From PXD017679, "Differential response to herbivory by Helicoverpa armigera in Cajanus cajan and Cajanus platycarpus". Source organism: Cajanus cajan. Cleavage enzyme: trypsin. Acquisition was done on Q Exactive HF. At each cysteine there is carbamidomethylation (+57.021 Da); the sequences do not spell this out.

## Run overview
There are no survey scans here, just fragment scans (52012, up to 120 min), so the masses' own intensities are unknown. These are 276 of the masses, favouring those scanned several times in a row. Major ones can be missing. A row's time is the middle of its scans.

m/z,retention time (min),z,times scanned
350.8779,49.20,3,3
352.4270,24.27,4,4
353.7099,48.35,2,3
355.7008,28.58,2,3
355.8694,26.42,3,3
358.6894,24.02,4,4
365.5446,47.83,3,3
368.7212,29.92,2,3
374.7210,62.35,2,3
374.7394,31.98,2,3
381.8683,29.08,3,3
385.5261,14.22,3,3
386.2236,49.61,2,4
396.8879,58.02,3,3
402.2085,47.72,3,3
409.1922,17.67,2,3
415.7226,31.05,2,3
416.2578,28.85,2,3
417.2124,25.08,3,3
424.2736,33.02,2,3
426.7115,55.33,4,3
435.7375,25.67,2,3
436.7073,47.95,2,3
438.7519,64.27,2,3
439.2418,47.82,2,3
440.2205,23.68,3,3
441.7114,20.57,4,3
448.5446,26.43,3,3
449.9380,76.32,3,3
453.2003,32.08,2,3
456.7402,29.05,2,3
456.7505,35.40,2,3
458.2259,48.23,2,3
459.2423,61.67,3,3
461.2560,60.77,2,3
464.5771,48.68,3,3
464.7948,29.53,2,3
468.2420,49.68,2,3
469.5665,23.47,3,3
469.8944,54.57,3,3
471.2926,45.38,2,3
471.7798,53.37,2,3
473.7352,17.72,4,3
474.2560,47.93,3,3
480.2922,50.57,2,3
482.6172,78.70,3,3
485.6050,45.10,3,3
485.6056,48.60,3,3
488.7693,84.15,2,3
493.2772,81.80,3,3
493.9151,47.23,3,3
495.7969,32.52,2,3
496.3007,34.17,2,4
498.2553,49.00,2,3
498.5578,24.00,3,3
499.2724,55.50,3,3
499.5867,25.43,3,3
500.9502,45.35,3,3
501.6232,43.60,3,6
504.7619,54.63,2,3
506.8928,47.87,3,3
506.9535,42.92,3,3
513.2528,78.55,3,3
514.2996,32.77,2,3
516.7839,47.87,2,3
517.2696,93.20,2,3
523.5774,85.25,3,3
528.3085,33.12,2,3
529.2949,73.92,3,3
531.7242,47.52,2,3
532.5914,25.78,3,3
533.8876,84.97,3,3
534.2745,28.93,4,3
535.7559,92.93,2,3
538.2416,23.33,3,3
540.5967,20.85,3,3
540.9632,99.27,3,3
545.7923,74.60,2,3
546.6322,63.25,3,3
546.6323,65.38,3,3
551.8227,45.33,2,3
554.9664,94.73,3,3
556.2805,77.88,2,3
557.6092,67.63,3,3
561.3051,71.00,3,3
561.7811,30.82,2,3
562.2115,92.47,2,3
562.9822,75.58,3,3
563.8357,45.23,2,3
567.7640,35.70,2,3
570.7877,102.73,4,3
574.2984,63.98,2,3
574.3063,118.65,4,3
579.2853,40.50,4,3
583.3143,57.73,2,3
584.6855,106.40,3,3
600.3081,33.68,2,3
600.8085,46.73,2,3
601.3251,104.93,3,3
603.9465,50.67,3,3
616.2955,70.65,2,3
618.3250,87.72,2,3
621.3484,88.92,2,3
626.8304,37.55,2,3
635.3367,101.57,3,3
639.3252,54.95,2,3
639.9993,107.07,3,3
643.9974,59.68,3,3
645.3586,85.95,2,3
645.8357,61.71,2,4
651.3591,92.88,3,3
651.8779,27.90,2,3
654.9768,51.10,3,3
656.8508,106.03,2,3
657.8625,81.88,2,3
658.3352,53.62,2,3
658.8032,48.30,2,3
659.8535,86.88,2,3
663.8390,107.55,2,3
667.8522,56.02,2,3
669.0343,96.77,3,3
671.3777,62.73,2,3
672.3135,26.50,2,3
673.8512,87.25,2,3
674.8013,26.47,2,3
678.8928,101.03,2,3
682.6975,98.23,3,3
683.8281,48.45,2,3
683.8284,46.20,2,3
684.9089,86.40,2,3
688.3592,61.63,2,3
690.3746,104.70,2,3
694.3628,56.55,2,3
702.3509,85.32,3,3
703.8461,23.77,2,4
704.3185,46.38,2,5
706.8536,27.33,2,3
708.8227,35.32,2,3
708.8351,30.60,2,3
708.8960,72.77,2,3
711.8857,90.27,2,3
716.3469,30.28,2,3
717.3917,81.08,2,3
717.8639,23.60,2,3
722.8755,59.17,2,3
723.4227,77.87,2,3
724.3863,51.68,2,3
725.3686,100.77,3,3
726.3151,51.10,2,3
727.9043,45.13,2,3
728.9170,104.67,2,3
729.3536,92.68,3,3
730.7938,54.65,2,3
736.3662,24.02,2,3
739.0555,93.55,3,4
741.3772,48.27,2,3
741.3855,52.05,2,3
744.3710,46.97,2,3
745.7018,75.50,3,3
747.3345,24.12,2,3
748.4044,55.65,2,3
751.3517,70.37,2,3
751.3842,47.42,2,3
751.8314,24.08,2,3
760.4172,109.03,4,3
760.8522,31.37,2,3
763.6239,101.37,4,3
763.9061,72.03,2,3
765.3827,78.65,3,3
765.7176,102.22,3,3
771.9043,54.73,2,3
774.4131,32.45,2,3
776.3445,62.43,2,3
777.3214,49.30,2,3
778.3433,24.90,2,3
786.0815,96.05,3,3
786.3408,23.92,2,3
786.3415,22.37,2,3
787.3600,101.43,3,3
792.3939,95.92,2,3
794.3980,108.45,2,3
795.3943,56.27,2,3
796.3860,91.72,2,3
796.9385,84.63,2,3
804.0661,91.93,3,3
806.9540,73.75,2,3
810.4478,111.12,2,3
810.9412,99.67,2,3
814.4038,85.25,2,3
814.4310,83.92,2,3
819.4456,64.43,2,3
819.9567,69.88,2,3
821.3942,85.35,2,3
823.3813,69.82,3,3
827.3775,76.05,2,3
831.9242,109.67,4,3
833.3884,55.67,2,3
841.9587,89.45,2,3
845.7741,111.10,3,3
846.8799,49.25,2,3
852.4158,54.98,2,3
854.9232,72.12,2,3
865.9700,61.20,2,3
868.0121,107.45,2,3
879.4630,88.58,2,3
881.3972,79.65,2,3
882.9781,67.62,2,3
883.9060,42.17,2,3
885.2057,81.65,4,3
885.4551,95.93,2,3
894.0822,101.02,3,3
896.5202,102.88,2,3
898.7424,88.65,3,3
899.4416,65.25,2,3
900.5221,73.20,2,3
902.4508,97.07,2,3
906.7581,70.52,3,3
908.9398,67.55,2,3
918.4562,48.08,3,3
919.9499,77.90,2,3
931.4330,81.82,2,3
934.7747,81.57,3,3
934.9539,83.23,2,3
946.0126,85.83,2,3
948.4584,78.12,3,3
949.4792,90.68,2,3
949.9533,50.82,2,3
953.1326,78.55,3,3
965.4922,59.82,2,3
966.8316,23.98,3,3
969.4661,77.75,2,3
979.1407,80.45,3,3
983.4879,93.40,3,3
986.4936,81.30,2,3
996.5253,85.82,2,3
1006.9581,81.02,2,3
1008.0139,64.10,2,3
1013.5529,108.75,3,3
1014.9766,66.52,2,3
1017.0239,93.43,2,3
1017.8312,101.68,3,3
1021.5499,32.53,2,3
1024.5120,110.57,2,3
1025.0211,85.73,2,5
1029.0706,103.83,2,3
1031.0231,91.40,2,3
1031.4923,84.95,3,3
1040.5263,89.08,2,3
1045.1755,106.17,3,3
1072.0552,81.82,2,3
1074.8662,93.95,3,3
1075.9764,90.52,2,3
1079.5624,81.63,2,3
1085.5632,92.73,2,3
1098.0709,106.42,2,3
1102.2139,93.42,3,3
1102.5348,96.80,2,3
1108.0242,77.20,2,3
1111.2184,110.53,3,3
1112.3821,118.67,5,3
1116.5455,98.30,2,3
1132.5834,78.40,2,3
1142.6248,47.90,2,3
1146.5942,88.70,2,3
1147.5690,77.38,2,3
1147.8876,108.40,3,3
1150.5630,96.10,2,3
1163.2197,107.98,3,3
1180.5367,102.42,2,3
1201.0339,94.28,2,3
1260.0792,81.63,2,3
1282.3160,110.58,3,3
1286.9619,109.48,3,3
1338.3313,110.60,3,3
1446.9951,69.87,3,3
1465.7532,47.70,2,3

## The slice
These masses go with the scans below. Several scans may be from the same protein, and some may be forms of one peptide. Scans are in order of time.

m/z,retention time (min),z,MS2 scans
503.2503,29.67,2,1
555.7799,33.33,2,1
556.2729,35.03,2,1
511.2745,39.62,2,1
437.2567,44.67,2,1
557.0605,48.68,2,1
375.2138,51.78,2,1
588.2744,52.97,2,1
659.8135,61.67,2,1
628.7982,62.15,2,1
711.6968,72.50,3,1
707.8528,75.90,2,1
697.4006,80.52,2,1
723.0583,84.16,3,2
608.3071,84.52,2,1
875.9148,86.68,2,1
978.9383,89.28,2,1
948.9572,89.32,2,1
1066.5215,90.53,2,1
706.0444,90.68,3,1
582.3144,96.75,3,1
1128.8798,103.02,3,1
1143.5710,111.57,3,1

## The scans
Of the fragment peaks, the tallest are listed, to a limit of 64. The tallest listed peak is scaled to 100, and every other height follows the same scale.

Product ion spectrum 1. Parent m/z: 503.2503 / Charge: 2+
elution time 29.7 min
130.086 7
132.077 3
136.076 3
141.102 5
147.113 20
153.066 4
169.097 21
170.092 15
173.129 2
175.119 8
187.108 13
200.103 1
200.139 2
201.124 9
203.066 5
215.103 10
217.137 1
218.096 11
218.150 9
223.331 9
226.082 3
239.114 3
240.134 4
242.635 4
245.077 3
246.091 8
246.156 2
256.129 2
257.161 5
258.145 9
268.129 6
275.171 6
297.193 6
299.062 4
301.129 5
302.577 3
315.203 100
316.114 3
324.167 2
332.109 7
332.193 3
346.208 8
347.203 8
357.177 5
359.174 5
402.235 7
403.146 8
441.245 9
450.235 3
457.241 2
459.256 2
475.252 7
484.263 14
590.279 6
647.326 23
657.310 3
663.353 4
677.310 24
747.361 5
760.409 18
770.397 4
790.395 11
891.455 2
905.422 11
Proposed peptide: NMLYHTAR (0.99)
Protein: 66 kDa stress protein (KK1_023812, A0A151TK89)
Fragment ions: imm. Y 136.076, y1 175.119, a2 218.096, y4++ 242.635, b2 246.091, y2 246.156, y5++ 324.167, y3 347.203, b3 359.174, y4 484.263, y5 647.326, y6 760.409, y7 891.455

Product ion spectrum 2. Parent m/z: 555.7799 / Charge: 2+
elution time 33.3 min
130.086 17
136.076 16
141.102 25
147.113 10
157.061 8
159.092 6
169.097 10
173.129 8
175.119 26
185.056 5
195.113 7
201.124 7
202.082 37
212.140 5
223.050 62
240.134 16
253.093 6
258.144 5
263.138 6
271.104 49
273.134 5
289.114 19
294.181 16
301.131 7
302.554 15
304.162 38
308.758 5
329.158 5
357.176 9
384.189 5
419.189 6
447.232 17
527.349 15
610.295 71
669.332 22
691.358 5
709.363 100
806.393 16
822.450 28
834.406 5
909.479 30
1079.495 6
Proposed peptide: SNSIVYTNGR (0.99)
Protein: 66 kDa stress protein (KK1_023812, A0A151TK89)
Fragment ions: imm. Y 136.076, internal SI-CO 173.129, y1 175.119, b2-NH3 185.056, internal SI 201.124, b2 202.082, internal VY 263.138, b3-H2O 271.104, b3 289.114, y3-NH3 329.158, b4-H2O 384.189, y4 447.232, y5 610.295, y6-H2O 691.358, y6 709.363, y7 822.450, y8 909.479

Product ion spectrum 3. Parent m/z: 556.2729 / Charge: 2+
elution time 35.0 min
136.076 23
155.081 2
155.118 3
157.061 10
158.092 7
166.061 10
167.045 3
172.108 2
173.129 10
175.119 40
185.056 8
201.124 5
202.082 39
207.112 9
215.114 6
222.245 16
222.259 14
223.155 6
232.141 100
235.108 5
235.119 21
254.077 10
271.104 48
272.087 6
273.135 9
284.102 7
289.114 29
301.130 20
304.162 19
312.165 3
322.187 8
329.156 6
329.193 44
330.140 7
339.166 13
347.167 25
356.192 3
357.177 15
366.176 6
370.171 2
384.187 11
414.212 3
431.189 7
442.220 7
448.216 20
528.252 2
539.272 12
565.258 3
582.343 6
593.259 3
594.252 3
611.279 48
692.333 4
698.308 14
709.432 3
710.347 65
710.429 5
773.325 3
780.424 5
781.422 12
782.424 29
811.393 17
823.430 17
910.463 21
Compared with scan 2, this peptide measures about 0.99 Da heavier. Shared peaks include that scan's b2, b3 and y1. Shifted by that mass: that scan's y4 to 448.216, y5 to 611.279, y6 to 710.347, y7 to 823.430, y8 to 910.463.
Proposed peptide: SNSIVYTN[Deamidated]GR (0.99)
Protein: 66 kDa stress protein (KK1_023812, A0A151TK89)
Fragment ions: imm. Y 136.076, y1-NH3 158.092, internal SI-CO 173.129, y1 175.119, b2-NH3 185.056, internal SI 201.124, b2 202.082, y2-NH3 215.114, y2 232.141, b3-H2O 271.104, b3-NH3 272.087, b3 289.114, y3-H2O 329.156, y3-NH3 330.140, y3 347.167, b4-H2O 384.187, y4-NH3 431.189, y4 448.216, y5-NH3 594.252, y5 611.279, y6-H2O 692.333, y6 710.347, y7 823.430, y8 910.463

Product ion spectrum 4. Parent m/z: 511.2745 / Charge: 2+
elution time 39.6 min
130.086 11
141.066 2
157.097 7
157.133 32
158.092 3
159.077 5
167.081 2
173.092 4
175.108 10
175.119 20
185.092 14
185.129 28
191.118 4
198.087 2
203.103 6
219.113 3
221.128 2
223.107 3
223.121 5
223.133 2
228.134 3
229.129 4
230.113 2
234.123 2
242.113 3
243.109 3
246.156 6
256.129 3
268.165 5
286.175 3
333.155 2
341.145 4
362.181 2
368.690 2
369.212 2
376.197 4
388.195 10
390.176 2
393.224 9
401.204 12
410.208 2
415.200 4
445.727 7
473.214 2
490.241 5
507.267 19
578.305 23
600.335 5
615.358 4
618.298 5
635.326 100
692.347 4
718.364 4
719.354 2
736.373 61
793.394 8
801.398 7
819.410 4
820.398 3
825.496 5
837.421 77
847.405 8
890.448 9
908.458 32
Proposed peptide: LATTGANFAR (0.99)
Protein: Photosystem I reaction center subunit N, chloroplastic (KK1_024180, A0A151TLE9)
Fragment ions: internal TG-H2O 141.066, a2 157.133, y1-NH3 158.092, internal TG 159.077, internal AT 173.092, internal TT-CO 175.108, y1 175.119, internal TT-H2O 185.092, b2 185.129, internal FA-CO 191.118, internal TT 203.103, internal FA 219.113, y2-NH3 229.129, internal TGA 230.113, internal GAN 243.109, y2 246.156, b3-H2O 268.165, b3 286.175, internal ANF 333.155, y7++ 368.690, b4-H2O 369.212, y3-NH3 376.197, internal GANF 390.176, y3 393.224, y8-H2O++ 410.208, y9-H2O++ 445.727, y4-NH3 490.241, y4 507.267, y5 578.305, y6-NH3 618.298, y6 635.326, y7-H2O 718.364, y7-NH3 719.354, y7 736.373, y8-H2O 819.410, y8-NH3 820.398, y8 837.421, y9-H2O 890.448, y9 908.458

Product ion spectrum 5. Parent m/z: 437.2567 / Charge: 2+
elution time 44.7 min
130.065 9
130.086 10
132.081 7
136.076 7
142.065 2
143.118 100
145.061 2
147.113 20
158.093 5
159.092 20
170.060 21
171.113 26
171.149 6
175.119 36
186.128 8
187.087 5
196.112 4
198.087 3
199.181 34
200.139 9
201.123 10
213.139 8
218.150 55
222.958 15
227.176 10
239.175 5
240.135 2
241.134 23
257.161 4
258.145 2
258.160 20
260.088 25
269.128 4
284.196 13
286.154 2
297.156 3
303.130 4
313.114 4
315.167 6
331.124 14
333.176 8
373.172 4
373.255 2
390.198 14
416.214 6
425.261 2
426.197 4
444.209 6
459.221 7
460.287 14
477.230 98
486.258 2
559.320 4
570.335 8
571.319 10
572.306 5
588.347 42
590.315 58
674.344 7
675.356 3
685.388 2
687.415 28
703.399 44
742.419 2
Proposed peptide: GILISGDAK (0.99)
Protein: 66 kDa stress protein (KK1_023812, A0A151TK89)
Fragment ions: y1-NH3 130.086, a2 143.118, internal SG 145.061, y1 147.113, b2 171.113, y4-NH3++ 187.087, internal IL-CO 199.181, y2-H2O 200.139, y2-NH3 201.123, y2 218.150, internal IL 227.176, internal ISG-H2O 240.135, internal ISG 258.145, internal SGD 260.088, b3 284.196, y3-H2O 315.167, internal SGDA 331.124, y3 333.176, y4-NH3 373.172, y4 390.198, y5-H2O 459.221, y5 477.230, y6-H2O 572.306, y6 590.315, y7-H2O 685.388, y7 703.399

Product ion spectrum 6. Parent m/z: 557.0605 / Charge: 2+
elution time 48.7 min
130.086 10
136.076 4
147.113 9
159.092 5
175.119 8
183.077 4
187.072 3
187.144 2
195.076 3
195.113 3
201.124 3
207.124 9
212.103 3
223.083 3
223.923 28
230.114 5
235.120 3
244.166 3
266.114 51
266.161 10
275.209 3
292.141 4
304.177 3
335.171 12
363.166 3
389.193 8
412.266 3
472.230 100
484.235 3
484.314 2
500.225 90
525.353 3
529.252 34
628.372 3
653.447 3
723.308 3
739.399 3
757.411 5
Proposed peptide: no confident match

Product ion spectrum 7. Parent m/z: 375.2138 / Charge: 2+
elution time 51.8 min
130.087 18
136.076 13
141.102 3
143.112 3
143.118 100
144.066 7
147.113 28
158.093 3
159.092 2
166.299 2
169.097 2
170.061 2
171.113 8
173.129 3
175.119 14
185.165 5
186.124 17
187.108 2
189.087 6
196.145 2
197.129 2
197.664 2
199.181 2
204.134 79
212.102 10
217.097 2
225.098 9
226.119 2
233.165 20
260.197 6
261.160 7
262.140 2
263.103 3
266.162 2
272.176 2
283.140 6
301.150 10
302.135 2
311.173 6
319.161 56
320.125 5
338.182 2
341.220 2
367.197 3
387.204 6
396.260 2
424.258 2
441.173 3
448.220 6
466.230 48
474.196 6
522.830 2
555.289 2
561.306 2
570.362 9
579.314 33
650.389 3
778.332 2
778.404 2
Proposed peptide: GIIFDGK (0.99)
Protein: 66 kDa stress protein (KK1_023812, A0A151TK89)
Fragment ions: y1-NH3 130.087, a2 143.118, y1 147.113, b2 171.113, y2-H2O 186.124, y2-NH3 187.108, y2 204.134, internal IF-CO 233.165, internal IF 261.160, internal FD 263.103, y3-H2O 301.150, y3-NH3 302.135, y3 319.161, internal FDG 320.125, y4-H2O 448.220, y4 466.230, y5-H2O 561.306, y5 579.314

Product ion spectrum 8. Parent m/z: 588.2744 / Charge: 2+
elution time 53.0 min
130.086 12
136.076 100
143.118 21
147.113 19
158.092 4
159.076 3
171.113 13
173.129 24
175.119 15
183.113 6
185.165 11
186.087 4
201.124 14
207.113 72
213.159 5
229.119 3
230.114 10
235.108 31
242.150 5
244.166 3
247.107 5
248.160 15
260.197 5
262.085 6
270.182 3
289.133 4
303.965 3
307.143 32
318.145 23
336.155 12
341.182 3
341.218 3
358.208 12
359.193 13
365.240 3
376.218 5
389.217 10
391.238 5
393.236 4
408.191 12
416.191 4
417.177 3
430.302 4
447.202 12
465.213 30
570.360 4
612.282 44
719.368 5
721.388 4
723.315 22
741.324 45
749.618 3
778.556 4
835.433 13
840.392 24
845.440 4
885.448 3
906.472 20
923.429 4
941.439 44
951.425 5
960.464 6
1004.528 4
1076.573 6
Proposed peptide: AYTVEFGTCK (0.99)
Protein: Photosystem I reaction center subunit N, chloroplastic (KK1_024180, A0A151TLE9)
Fragment ions: y1-NH3 130.086, imm. Y 136.076, y1 147.113, internal GT 159.076, internal TV-CO 173.129, internal TV-H2O 183.113, internal TV 201.124, a2 207.113, internal VE 229.119, b2 235.108, internal TC 262.085, y2-H2O 289.133, y2 307.143, b3-H2O 318.145, b3 336.155, y3 408.191, y4-H2O 447.202, y4 465.213, y5 612.282, y6-H2O 723.315, y6 741.324, y7 840.392, y8-H2O 923.429, y8 941.439
Probably co-isolated: VGIANQTTMLK (2+), giving y2 260.197, b3 270.182, b4 341.218, y3 391.238, y6 721.388, y7 835.433, y8 906.472, y10 1076.573

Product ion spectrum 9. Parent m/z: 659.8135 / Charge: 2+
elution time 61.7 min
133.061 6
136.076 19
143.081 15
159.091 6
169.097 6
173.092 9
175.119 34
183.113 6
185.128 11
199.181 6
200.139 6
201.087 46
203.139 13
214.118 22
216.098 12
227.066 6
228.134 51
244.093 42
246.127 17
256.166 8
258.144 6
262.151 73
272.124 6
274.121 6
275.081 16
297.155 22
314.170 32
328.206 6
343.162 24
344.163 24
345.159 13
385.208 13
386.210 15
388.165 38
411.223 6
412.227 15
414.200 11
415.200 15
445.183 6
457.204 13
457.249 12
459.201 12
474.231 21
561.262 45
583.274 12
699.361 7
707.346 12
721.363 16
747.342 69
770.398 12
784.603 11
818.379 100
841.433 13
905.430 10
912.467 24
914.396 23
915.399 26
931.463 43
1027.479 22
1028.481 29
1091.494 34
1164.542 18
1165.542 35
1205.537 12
Proposed peptide: INCLAWSPDSR (0.99)
Protein: 66 kDa stress protein (KK1_023812, A0A151TK89)
Fragment ions: imm. W 159.091, y1 175.119, internal LA 185.128, a2 200.139, b2 228.134, internal CL-CO 246.127, y2 262.151, internal CL 274.121, internal NC 275.081, internal CLA 345.159, b3 388.165, y4-NH3 457.204, internal NCLA 459.201, y4 474.231, y5 561.262, y6 747.342, y7 818.379, y8 931.463, y9 1091.494, y10 1205.537

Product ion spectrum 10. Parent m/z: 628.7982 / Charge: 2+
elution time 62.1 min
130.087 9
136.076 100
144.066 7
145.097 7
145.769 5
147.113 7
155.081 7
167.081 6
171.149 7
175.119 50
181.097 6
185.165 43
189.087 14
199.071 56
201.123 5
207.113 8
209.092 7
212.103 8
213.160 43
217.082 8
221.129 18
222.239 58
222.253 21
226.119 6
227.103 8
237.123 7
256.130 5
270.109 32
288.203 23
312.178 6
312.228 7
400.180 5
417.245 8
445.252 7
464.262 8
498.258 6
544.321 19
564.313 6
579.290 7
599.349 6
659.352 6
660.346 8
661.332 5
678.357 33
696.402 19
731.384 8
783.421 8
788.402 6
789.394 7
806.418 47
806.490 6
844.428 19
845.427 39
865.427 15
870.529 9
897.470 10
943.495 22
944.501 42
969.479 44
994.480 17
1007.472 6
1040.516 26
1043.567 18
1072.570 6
Proposed peptide: DTAYQNFELR (0.99)
Protein: Sucrose synthase (KK1_029972, A0A151S0L2)
Fragment ions: imm. Y 136.076, y1 175.119, a2 189.087, b2-H2O 199.071, b2 217.082, b3-H2O 270.109, y2 288.203, y3 417.245, y4 564.313, y5-H2O 660.346, y5-NH3 661.332, y5 678.357, y6-H2O 788.402, y6-NH3 789.394, y6 806.418, y7 969.479, y8 1040.516

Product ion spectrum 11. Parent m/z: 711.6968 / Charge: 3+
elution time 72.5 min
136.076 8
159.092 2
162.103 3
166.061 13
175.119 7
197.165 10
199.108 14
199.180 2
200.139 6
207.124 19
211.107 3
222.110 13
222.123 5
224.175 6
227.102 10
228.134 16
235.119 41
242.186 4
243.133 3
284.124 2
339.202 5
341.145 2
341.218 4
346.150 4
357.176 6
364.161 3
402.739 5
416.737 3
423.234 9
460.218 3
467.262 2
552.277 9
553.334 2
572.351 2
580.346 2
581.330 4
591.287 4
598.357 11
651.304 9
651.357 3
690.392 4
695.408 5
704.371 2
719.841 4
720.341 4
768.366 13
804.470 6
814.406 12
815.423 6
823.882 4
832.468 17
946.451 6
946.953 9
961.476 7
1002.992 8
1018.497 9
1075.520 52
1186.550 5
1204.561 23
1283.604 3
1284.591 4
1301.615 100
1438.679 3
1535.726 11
Proposed peptide: KLNLEPHPEGGFYVETFR (0.99)
Protein: DUF985 domain-containing protein (KK1_004103, A0A151SSK7)
Fragment ions: imm. Y 136.076, y1 175.119, internal EP-CO 199.108, internal LN-CO 200.139, internal PH-CO 207.124, b2-H2O 224.175, internal EP 227.102, internal LN 228.134, internal PH 235.119, b2 242.186, internal LE 243.133, internal PEG 284.124, b3-NH3 339.202, internal PEGG 341.145, internal LNL 341.218, internal EPH-H2O 346.150, internal NLE 357.176, internal EPH 364.161, b7++ 416.737, y3 423.234, y4 552.277, b5-H2O 580.346, b5-NH3 581.330, b5 598.357, b6 695.408, y12++ 719.841, y12++ iso1 720.341, y13++ 768.366, a7 804.470, y6 814.406, y14-H2O++ 823.882, b7 832.468, y16++ 946.451, y16++ iso1 946.953, y7 961.476, y17++ 1002.992, y8 1018.497, y9 1075.520, y10-H2O 1186.550, y10 1204.561, y11-H2O 1283.604, y11-NH3 1284.591, y11 1301.615, y12 1438.679, y13 1535.726

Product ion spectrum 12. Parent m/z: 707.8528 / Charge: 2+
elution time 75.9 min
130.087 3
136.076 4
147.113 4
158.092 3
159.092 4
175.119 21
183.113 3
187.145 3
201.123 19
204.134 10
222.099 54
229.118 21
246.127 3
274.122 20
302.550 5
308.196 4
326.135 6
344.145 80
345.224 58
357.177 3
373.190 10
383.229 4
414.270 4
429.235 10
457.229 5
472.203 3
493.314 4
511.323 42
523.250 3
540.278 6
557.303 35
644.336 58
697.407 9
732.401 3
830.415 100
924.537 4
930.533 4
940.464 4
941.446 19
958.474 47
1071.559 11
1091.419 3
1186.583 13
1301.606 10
Proposed peptide: IDDLQWSPDGLR (0.99)
Protein: 66 kDa stress protein (KK1_023812, A0A151TK89)
Fragment ions: y1-NH3 158.092, imm. W 159.092, y1 175.119, a2 201.123, b2 229.118, b3-H2O 326.135, b3 344.145, y3 345.224, internal DLQ 357.177, a4 429.235, b4 457.229, internal DDLQ 472.203, y5-NH3 540.278, y5 557.303, y6 644.336, y7 830.415, y8-H2O 940.464, y8-NH3 941.446, y8 958.474, y9 1071.559, y10 1186.583, y11 1301.606

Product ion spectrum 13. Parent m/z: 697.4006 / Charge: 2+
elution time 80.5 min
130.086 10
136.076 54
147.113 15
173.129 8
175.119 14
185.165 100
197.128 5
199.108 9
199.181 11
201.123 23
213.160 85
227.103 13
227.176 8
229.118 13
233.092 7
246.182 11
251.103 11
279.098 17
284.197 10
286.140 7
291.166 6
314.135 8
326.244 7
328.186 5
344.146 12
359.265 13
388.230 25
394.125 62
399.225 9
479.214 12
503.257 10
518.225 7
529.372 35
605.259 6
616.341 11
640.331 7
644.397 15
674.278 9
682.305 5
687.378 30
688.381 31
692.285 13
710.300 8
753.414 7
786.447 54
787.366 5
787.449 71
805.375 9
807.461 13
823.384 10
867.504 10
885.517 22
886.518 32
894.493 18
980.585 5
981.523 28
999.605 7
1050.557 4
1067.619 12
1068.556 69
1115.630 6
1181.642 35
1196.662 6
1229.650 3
Proposed peptide: VLLSSSYDGLIVK (0.99)
Protein: 66 kDa stress protein (KK1_023812, A0A151TK89)
Fragment ions: y1-NH3 130.086, imm. Y 136.076, y1 147.113, internal LS-CO 173.129, a2 185.165, internal LL-CO 199.181, internal LS 201.123, b2 213.160, internal LL 227.176, internal SY-H2O 233.092, y2 246.182, internal SY 251.103, internal YD 279.098, internal GLI 284.197, internal DGL 286.140, b3 326.244, y3 359.265, internal DGLI 399.225, y5 529.372, y6 644.397, y7 807.461, y8 894.493, y9 981.523, y10 1068.556, y11 1181.642

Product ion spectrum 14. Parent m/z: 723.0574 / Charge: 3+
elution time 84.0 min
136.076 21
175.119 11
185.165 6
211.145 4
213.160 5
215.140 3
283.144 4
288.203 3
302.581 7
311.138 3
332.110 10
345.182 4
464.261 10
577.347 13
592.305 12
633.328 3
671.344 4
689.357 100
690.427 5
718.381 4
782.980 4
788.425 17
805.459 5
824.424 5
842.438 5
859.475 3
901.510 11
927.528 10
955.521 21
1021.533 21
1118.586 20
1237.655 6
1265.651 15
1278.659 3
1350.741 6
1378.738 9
Proposed peptide: VDRPVSTSIYFLVPSGSVSR selected as M+1 (0.90)
Protein: DUF985 domain-containing protein (KK1_004103, A0A151SSK7)
Fragment ions: imm. Y 136.076, y1 175.119, internal LV-CO 185.165, internal LV 213.160, internal YF-CO 283.144, internal YF 311.138, y7++ 345.182, y6 592.305, b11++ 633.328, y7-H2O 671.344, y7 689.357, y8 788.425, b8-H2O 824.424, b8 842.438, y9 901.510, a9 927.528, b9 955.521, b10 1118.586, a11 1237.655, b11 1265.651, a12 1350.741, b12 1378.738

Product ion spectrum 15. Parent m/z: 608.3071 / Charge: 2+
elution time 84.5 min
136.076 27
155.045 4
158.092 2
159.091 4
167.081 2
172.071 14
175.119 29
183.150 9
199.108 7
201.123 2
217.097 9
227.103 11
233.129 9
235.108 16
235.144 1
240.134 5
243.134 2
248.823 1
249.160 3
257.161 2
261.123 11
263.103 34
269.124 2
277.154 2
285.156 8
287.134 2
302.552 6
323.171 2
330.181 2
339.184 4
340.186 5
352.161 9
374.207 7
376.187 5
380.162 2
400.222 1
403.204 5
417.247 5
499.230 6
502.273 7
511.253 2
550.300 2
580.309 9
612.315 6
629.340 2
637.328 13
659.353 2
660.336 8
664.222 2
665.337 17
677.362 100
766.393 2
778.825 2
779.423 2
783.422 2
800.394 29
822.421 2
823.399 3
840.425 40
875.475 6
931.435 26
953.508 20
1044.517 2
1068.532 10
Proposed peptide: FDIYPYLER (0.99)
Protein: Sucrose synthase (KK1_029972, A0A151S0L2)
Fragment ions: imm. Y 136.076, y1-NH3 158.092, y1 175.119, internal YP-CO 233.129, a2 235.108, internal LE 243.134, internal IY-CO 249.160, internal YP 261.123, b2 263.103, internal IY 277.154, y2-NH3 287.134, y5-H2O++ 330.181, y5++ 339.184, internal IYP 374.207, b3 376.187, y3-NH3 400.222, y3 417.247, y4 580.309, y5-H2O 659.353, y5-NH3 660.336, y5 677.362, y6-H2O 822.421, y6-NH3 823.399, y6 840.425, y7 953.508, y8 1068.532

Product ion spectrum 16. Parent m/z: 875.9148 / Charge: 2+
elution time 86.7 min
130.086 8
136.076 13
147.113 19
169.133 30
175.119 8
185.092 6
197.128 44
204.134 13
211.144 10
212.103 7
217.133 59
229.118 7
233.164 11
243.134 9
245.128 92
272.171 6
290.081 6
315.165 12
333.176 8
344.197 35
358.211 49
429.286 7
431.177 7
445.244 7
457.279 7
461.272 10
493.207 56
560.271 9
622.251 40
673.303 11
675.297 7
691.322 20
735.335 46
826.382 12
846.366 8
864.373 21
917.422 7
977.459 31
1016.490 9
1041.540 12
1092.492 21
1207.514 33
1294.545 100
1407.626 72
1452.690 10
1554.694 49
Proposed peptide: VPFISDDLELECEGK (0.99)
Protein: Photosystem I reaction center subunit N, chloroplastic (KK1_024180, A0A151TLE9)
Fragment ions: y1-NH3 130.086, y1 147.113, a2 169.133, b2 197.128, y2 204.134, internal PF-CO 217.133, internal DL 229.118, internal LE 243.134, internal PF 245.128, internal EC 290.081, y3-H2O 315.165, y3 333.176, b3 344.197, internal PFI 358.211, a4 429.286, internal ISDD 431.177, internal PFIS 445.244, b4 457.279, y4 493.207, internal PFISD 560.271, y5 622.251, internal PFISDD 675.297, y6 735.335, y14++ 826.382, y7-H2O 846.366, y7 864.373, y8 977.459, b9 1016.490, y9 1092.492, y10 1207.514, y11 1294.545, y12 1407.626, y13 1554.694

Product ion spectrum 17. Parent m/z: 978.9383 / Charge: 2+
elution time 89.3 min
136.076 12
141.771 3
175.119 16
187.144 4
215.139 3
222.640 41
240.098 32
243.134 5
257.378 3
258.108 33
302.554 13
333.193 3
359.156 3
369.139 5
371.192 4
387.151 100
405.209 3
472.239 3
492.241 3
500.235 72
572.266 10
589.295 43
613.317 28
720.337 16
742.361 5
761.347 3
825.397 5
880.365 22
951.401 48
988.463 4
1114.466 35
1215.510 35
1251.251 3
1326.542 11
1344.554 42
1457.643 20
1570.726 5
Proposed peptide: [Acetyl]-SQELLETYACMPSTER (0.99)
Protein: 66 kDa stress protein (KK1_023812, A0A151TK89)
Fragment ions: imm. Y 136.076, y1 175.119, internal EL-CO 215.139, b2-H2O 240.098, internal EL 243.134, b2 258.108, a3 359.156, b3-H2O 369.139, internal QEL 371.192, b3 387.151, y3 405.209, a4 472.239, y4 492.241, b4 500.235, y5-NH3 572.266, y5 589.295, b5 613.317, y6 720.337, b6 742.361, b7-H2O 825.397, y7 880.365, y8 951.401, b8-H2O 988.463, y9 1114.466, y10 1215.510, y11-H2O 1326.542, y11 1344.554, y12 1457.643, y13 1570.726

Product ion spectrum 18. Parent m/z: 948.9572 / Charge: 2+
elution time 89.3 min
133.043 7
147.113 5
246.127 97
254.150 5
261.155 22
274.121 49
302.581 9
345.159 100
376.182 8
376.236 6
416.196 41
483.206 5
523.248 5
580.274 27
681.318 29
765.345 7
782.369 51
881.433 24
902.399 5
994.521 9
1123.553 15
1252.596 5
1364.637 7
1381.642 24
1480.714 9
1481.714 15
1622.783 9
Proposed peptide: CLAAVEEEIVTTGFDNK selected as M+1 (0.99)
Protein: 66 kDa stress protein (KK1_023812, A0A151TK89)
Fragment ions: a1 133.043, y1 147.113, a2 246.127, y2 261.155, b2 274.121, b3 345.159, y3 376.182, b4 416.196, y4 523.248, y5 580.274, y6 681.318, y7-NH3 765.345, y7 782.369, y8 881.433, b8 902.399, y9 994.521, y10 1123.553, y11 1252.596, y12-NH3 1364.637, y12 1381.642, y13 1480.714, y13 iso1 1481.714, y15 1622.783

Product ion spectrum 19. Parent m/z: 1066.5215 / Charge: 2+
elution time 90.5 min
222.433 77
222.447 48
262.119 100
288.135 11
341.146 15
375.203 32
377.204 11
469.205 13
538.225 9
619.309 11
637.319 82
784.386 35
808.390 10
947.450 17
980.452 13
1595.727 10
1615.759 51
Proposed peptide: FNIAAPGADQSIYFPYTEK (0.90)
Protein: Sucrose synthase (KK1_029972, A0A151S0L2)
Fragment ions: b2 262.119, internal PGAD 341.146, b3 375.203, y3 377.204, internal PGADQ 469.205, y5-H2O 619.309, y5 637.319, y6 784.386, y14++ 808.390, y7 947.450, y14 1615.759

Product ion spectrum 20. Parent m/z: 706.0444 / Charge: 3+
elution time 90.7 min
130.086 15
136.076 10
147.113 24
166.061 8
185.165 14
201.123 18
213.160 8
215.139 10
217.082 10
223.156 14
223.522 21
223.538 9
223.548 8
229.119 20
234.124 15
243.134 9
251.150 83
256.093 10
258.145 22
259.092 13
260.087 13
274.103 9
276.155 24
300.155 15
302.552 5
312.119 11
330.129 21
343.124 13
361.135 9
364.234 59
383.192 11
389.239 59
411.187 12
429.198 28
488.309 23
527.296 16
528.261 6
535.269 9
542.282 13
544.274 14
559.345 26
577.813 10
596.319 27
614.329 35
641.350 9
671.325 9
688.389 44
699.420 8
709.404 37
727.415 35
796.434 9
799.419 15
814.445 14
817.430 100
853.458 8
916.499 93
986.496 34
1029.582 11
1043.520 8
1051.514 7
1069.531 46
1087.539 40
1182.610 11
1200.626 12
Proposed peptide: LHIYSISGDTLVEEAVLEK (0.99)
Protein: 66 kDa stress protein (KK1_023812, A0A151TK89)
Fragment ions: y1-NH3 130.086, imm. Y 136.076, y1 147.113, internal LV-CO 185.165, internal SI 201.123, internal LV 213.160, internal TL 215.139, internal DT 217.082, a2 223.156, internal VE 229.119, internal LE 243.134, b2 251.150, internal GDT-H2O 256.093, y2-H2O 258.145, internal EE 259.092, internal SGD 260.087, internal GDT 274.103, y2 276.155, internal EAV 300.155, internal EEA-H2O 312.119, internal EEA 330.129, internal SGDT 361.135, b3 364.234, y3 389.239, internal VEEA 429.198, y4 488.309, b4 527.296, b10-H2O++ 535.269, b10++ 544.274, y5 559.345, b5-H2O 596.319, b5 614.329, b12-H2O++ 641.350, y6 688.389, a6 699.420, b6-H2O 709.404, b6 727.415, b7-H2O 796.434, y7-H2O 799.419, b7 814.445, y7 817.430, b8-H2O 853.458, y8 916.499, b9 986.496, y9 1029.582, b10-H2O 1069.531, b10 1087.539, b11-H2O 1182.610, b11 1200.626

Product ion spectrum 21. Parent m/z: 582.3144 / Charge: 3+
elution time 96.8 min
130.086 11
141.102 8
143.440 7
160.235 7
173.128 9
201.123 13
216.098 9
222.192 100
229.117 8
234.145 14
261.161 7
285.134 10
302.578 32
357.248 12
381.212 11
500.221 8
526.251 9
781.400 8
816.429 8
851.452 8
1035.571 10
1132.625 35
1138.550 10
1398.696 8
Proposed peptide: LSQFHPAIEDLLFSK (0.99)
Protein: Sucrose synthase (KK1_029972, A0A151S0L2)
Fragment ions: y1-NH3 130.086, a2 173.128, b2 201.123, y2 234.145, y3 381.212, internal SQFH 500.221, internal PAIED 526.251, b7 781.400, y14++ 816.429, y7 851.452, y9 1035.571, y10 1132.625, b10 1138.550

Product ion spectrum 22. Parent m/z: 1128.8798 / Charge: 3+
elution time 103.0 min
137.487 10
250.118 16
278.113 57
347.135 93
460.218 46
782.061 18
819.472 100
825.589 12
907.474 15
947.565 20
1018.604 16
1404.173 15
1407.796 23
Proposed peptide: NYSLVGCTCAPAFQYQDFELAKPSYLLAR selected as M+2 (0.55)
Protein: DUF985 domain-containing protein (KK1_004103, A0A151SSK7), if the peptide is right
Fragment ions: a2 250.118, b2 278.113, b3-H2O 347.135, b4-H2O 460.218, y7 819.472, y15++ 907.474, y8 947.565, y9 1018.604, y12 1407.796

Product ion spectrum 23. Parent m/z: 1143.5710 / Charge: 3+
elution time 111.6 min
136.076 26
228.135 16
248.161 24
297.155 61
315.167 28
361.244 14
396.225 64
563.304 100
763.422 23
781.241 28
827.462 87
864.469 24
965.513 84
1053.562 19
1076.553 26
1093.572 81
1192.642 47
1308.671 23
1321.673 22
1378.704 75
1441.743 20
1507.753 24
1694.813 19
Proposed peptide: not identified

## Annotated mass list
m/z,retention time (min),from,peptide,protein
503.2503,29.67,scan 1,NMLYHTAR,66 kDa stress protein (A0A151TK89)
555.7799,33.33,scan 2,SNSIVYTNGR,66 kDa stress protein (A0A151TK89)
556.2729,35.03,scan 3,SNSIVYTN[Deamidated]GR,66 kDa stress protein (A0A151TK89)
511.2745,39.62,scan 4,LATTGANFAR,"Photosystem I reaction center subunit N, chloroplastic (A0A151TLE9)"
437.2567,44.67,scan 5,GILISGDAK,66 kDa stress protein (A0A151TK89)
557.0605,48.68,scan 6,unknown,-
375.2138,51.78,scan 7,GIIFDGK,66 kDa stress protein (A0A151TK89)
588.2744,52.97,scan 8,AYTVEFGTCK,"Photosystem I reaction center subunit N, chloroplastic (A0A151TLE9)"
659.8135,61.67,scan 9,INCLAWSPDSR,66 kDa stress protein (A0A151TK89)
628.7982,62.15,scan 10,DTAYQNFELR,Sucrose synthase (A0A151S0L2)
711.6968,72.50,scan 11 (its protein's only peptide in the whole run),KLNLEPHPEGGFYVETFR,DUF985 domain-containing protein (A0A151SSK7) (rests on one peptide)
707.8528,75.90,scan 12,IDDLQWSPDGLR,66 kDa stress protein (A0A151TK89)
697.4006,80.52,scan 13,VLLSSSYDGLIVK,66 kDa stress protein (A0A151TK89)
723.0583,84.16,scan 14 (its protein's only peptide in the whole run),VDRPVSTSIYFLVPSGSVSR selected as M+1,DUF985 domain-containing protein (A0A151SSK7) (rests on one peptide)
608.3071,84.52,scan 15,FDIYPYLER,Sucrose synthase (A0A151S0L2)
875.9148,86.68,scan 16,VPFISDDLELECEGK,"Photosystem I reaction center subunit N, chloroplastic (A0A151TLE9)"
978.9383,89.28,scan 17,[Acetyl]-SQELLETYACMPSTER,66 kDa stress protein (A0A151TK89)
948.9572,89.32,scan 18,CLAAVEEEIVTTGFDNK selected as M+1,66 kDa stress protein (A0A151TK89)
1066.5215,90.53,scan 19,FNIAAPGADQSIYFPYTEK,Sucrose synthase (A0A151S0L2)
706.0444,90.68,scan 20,LHIYSISGDTLVEEAVLEK,66 kDa stress protein (A0A151TK89)
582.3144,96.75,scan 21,LSQFHPAIEDLLFSK,Sucrose synthase (A0A151S0L2)
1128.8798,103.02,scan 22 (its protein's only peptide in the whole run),NYSLVGCTCAPAFQYQDFELAKPSYLLAR selected as M+2 (uncertain),"DUF985 domain-containing protein (A0A151SSK7), if the peptide is right (rests on one peptide)"
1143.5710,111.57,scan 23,unknown,-

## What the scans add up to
- Scans 1, 2, 3, 5, 7, 9, 12, 13, 17, 18 and 20: 10 peptides of 66 kDa stress protein (KK1_023812, A0A151TK89). These scans cover residues 2-17, 20-38, 104-115, 213-219, 340-352, 373-389, 472-490 and 530-548 of its 610 residues.
- Scans 4, 8 and 16: 3 peptides of Photosystem I reaction center subunit N, chloroplastic (KK1_024180, A0A151TLE9). These scans cover residues 105-124 and 141-155 of its 168 residues.
- Scans 10, 15, 19 and 21: 4 peptides of Sucrose synthase (KK1_029972, A0A151S0L2). These scans cover residues 225-234, 385-393, 524-542 and 546-560 of its 839 residues.
- Scans 11 and 14: 2 peptides of DUF985 domain-containing protein (KK1_004103, A0A151SSK7). These scans cover residues 11-28 and 45-64 of its 189 residues. Scan 22 may belong here too.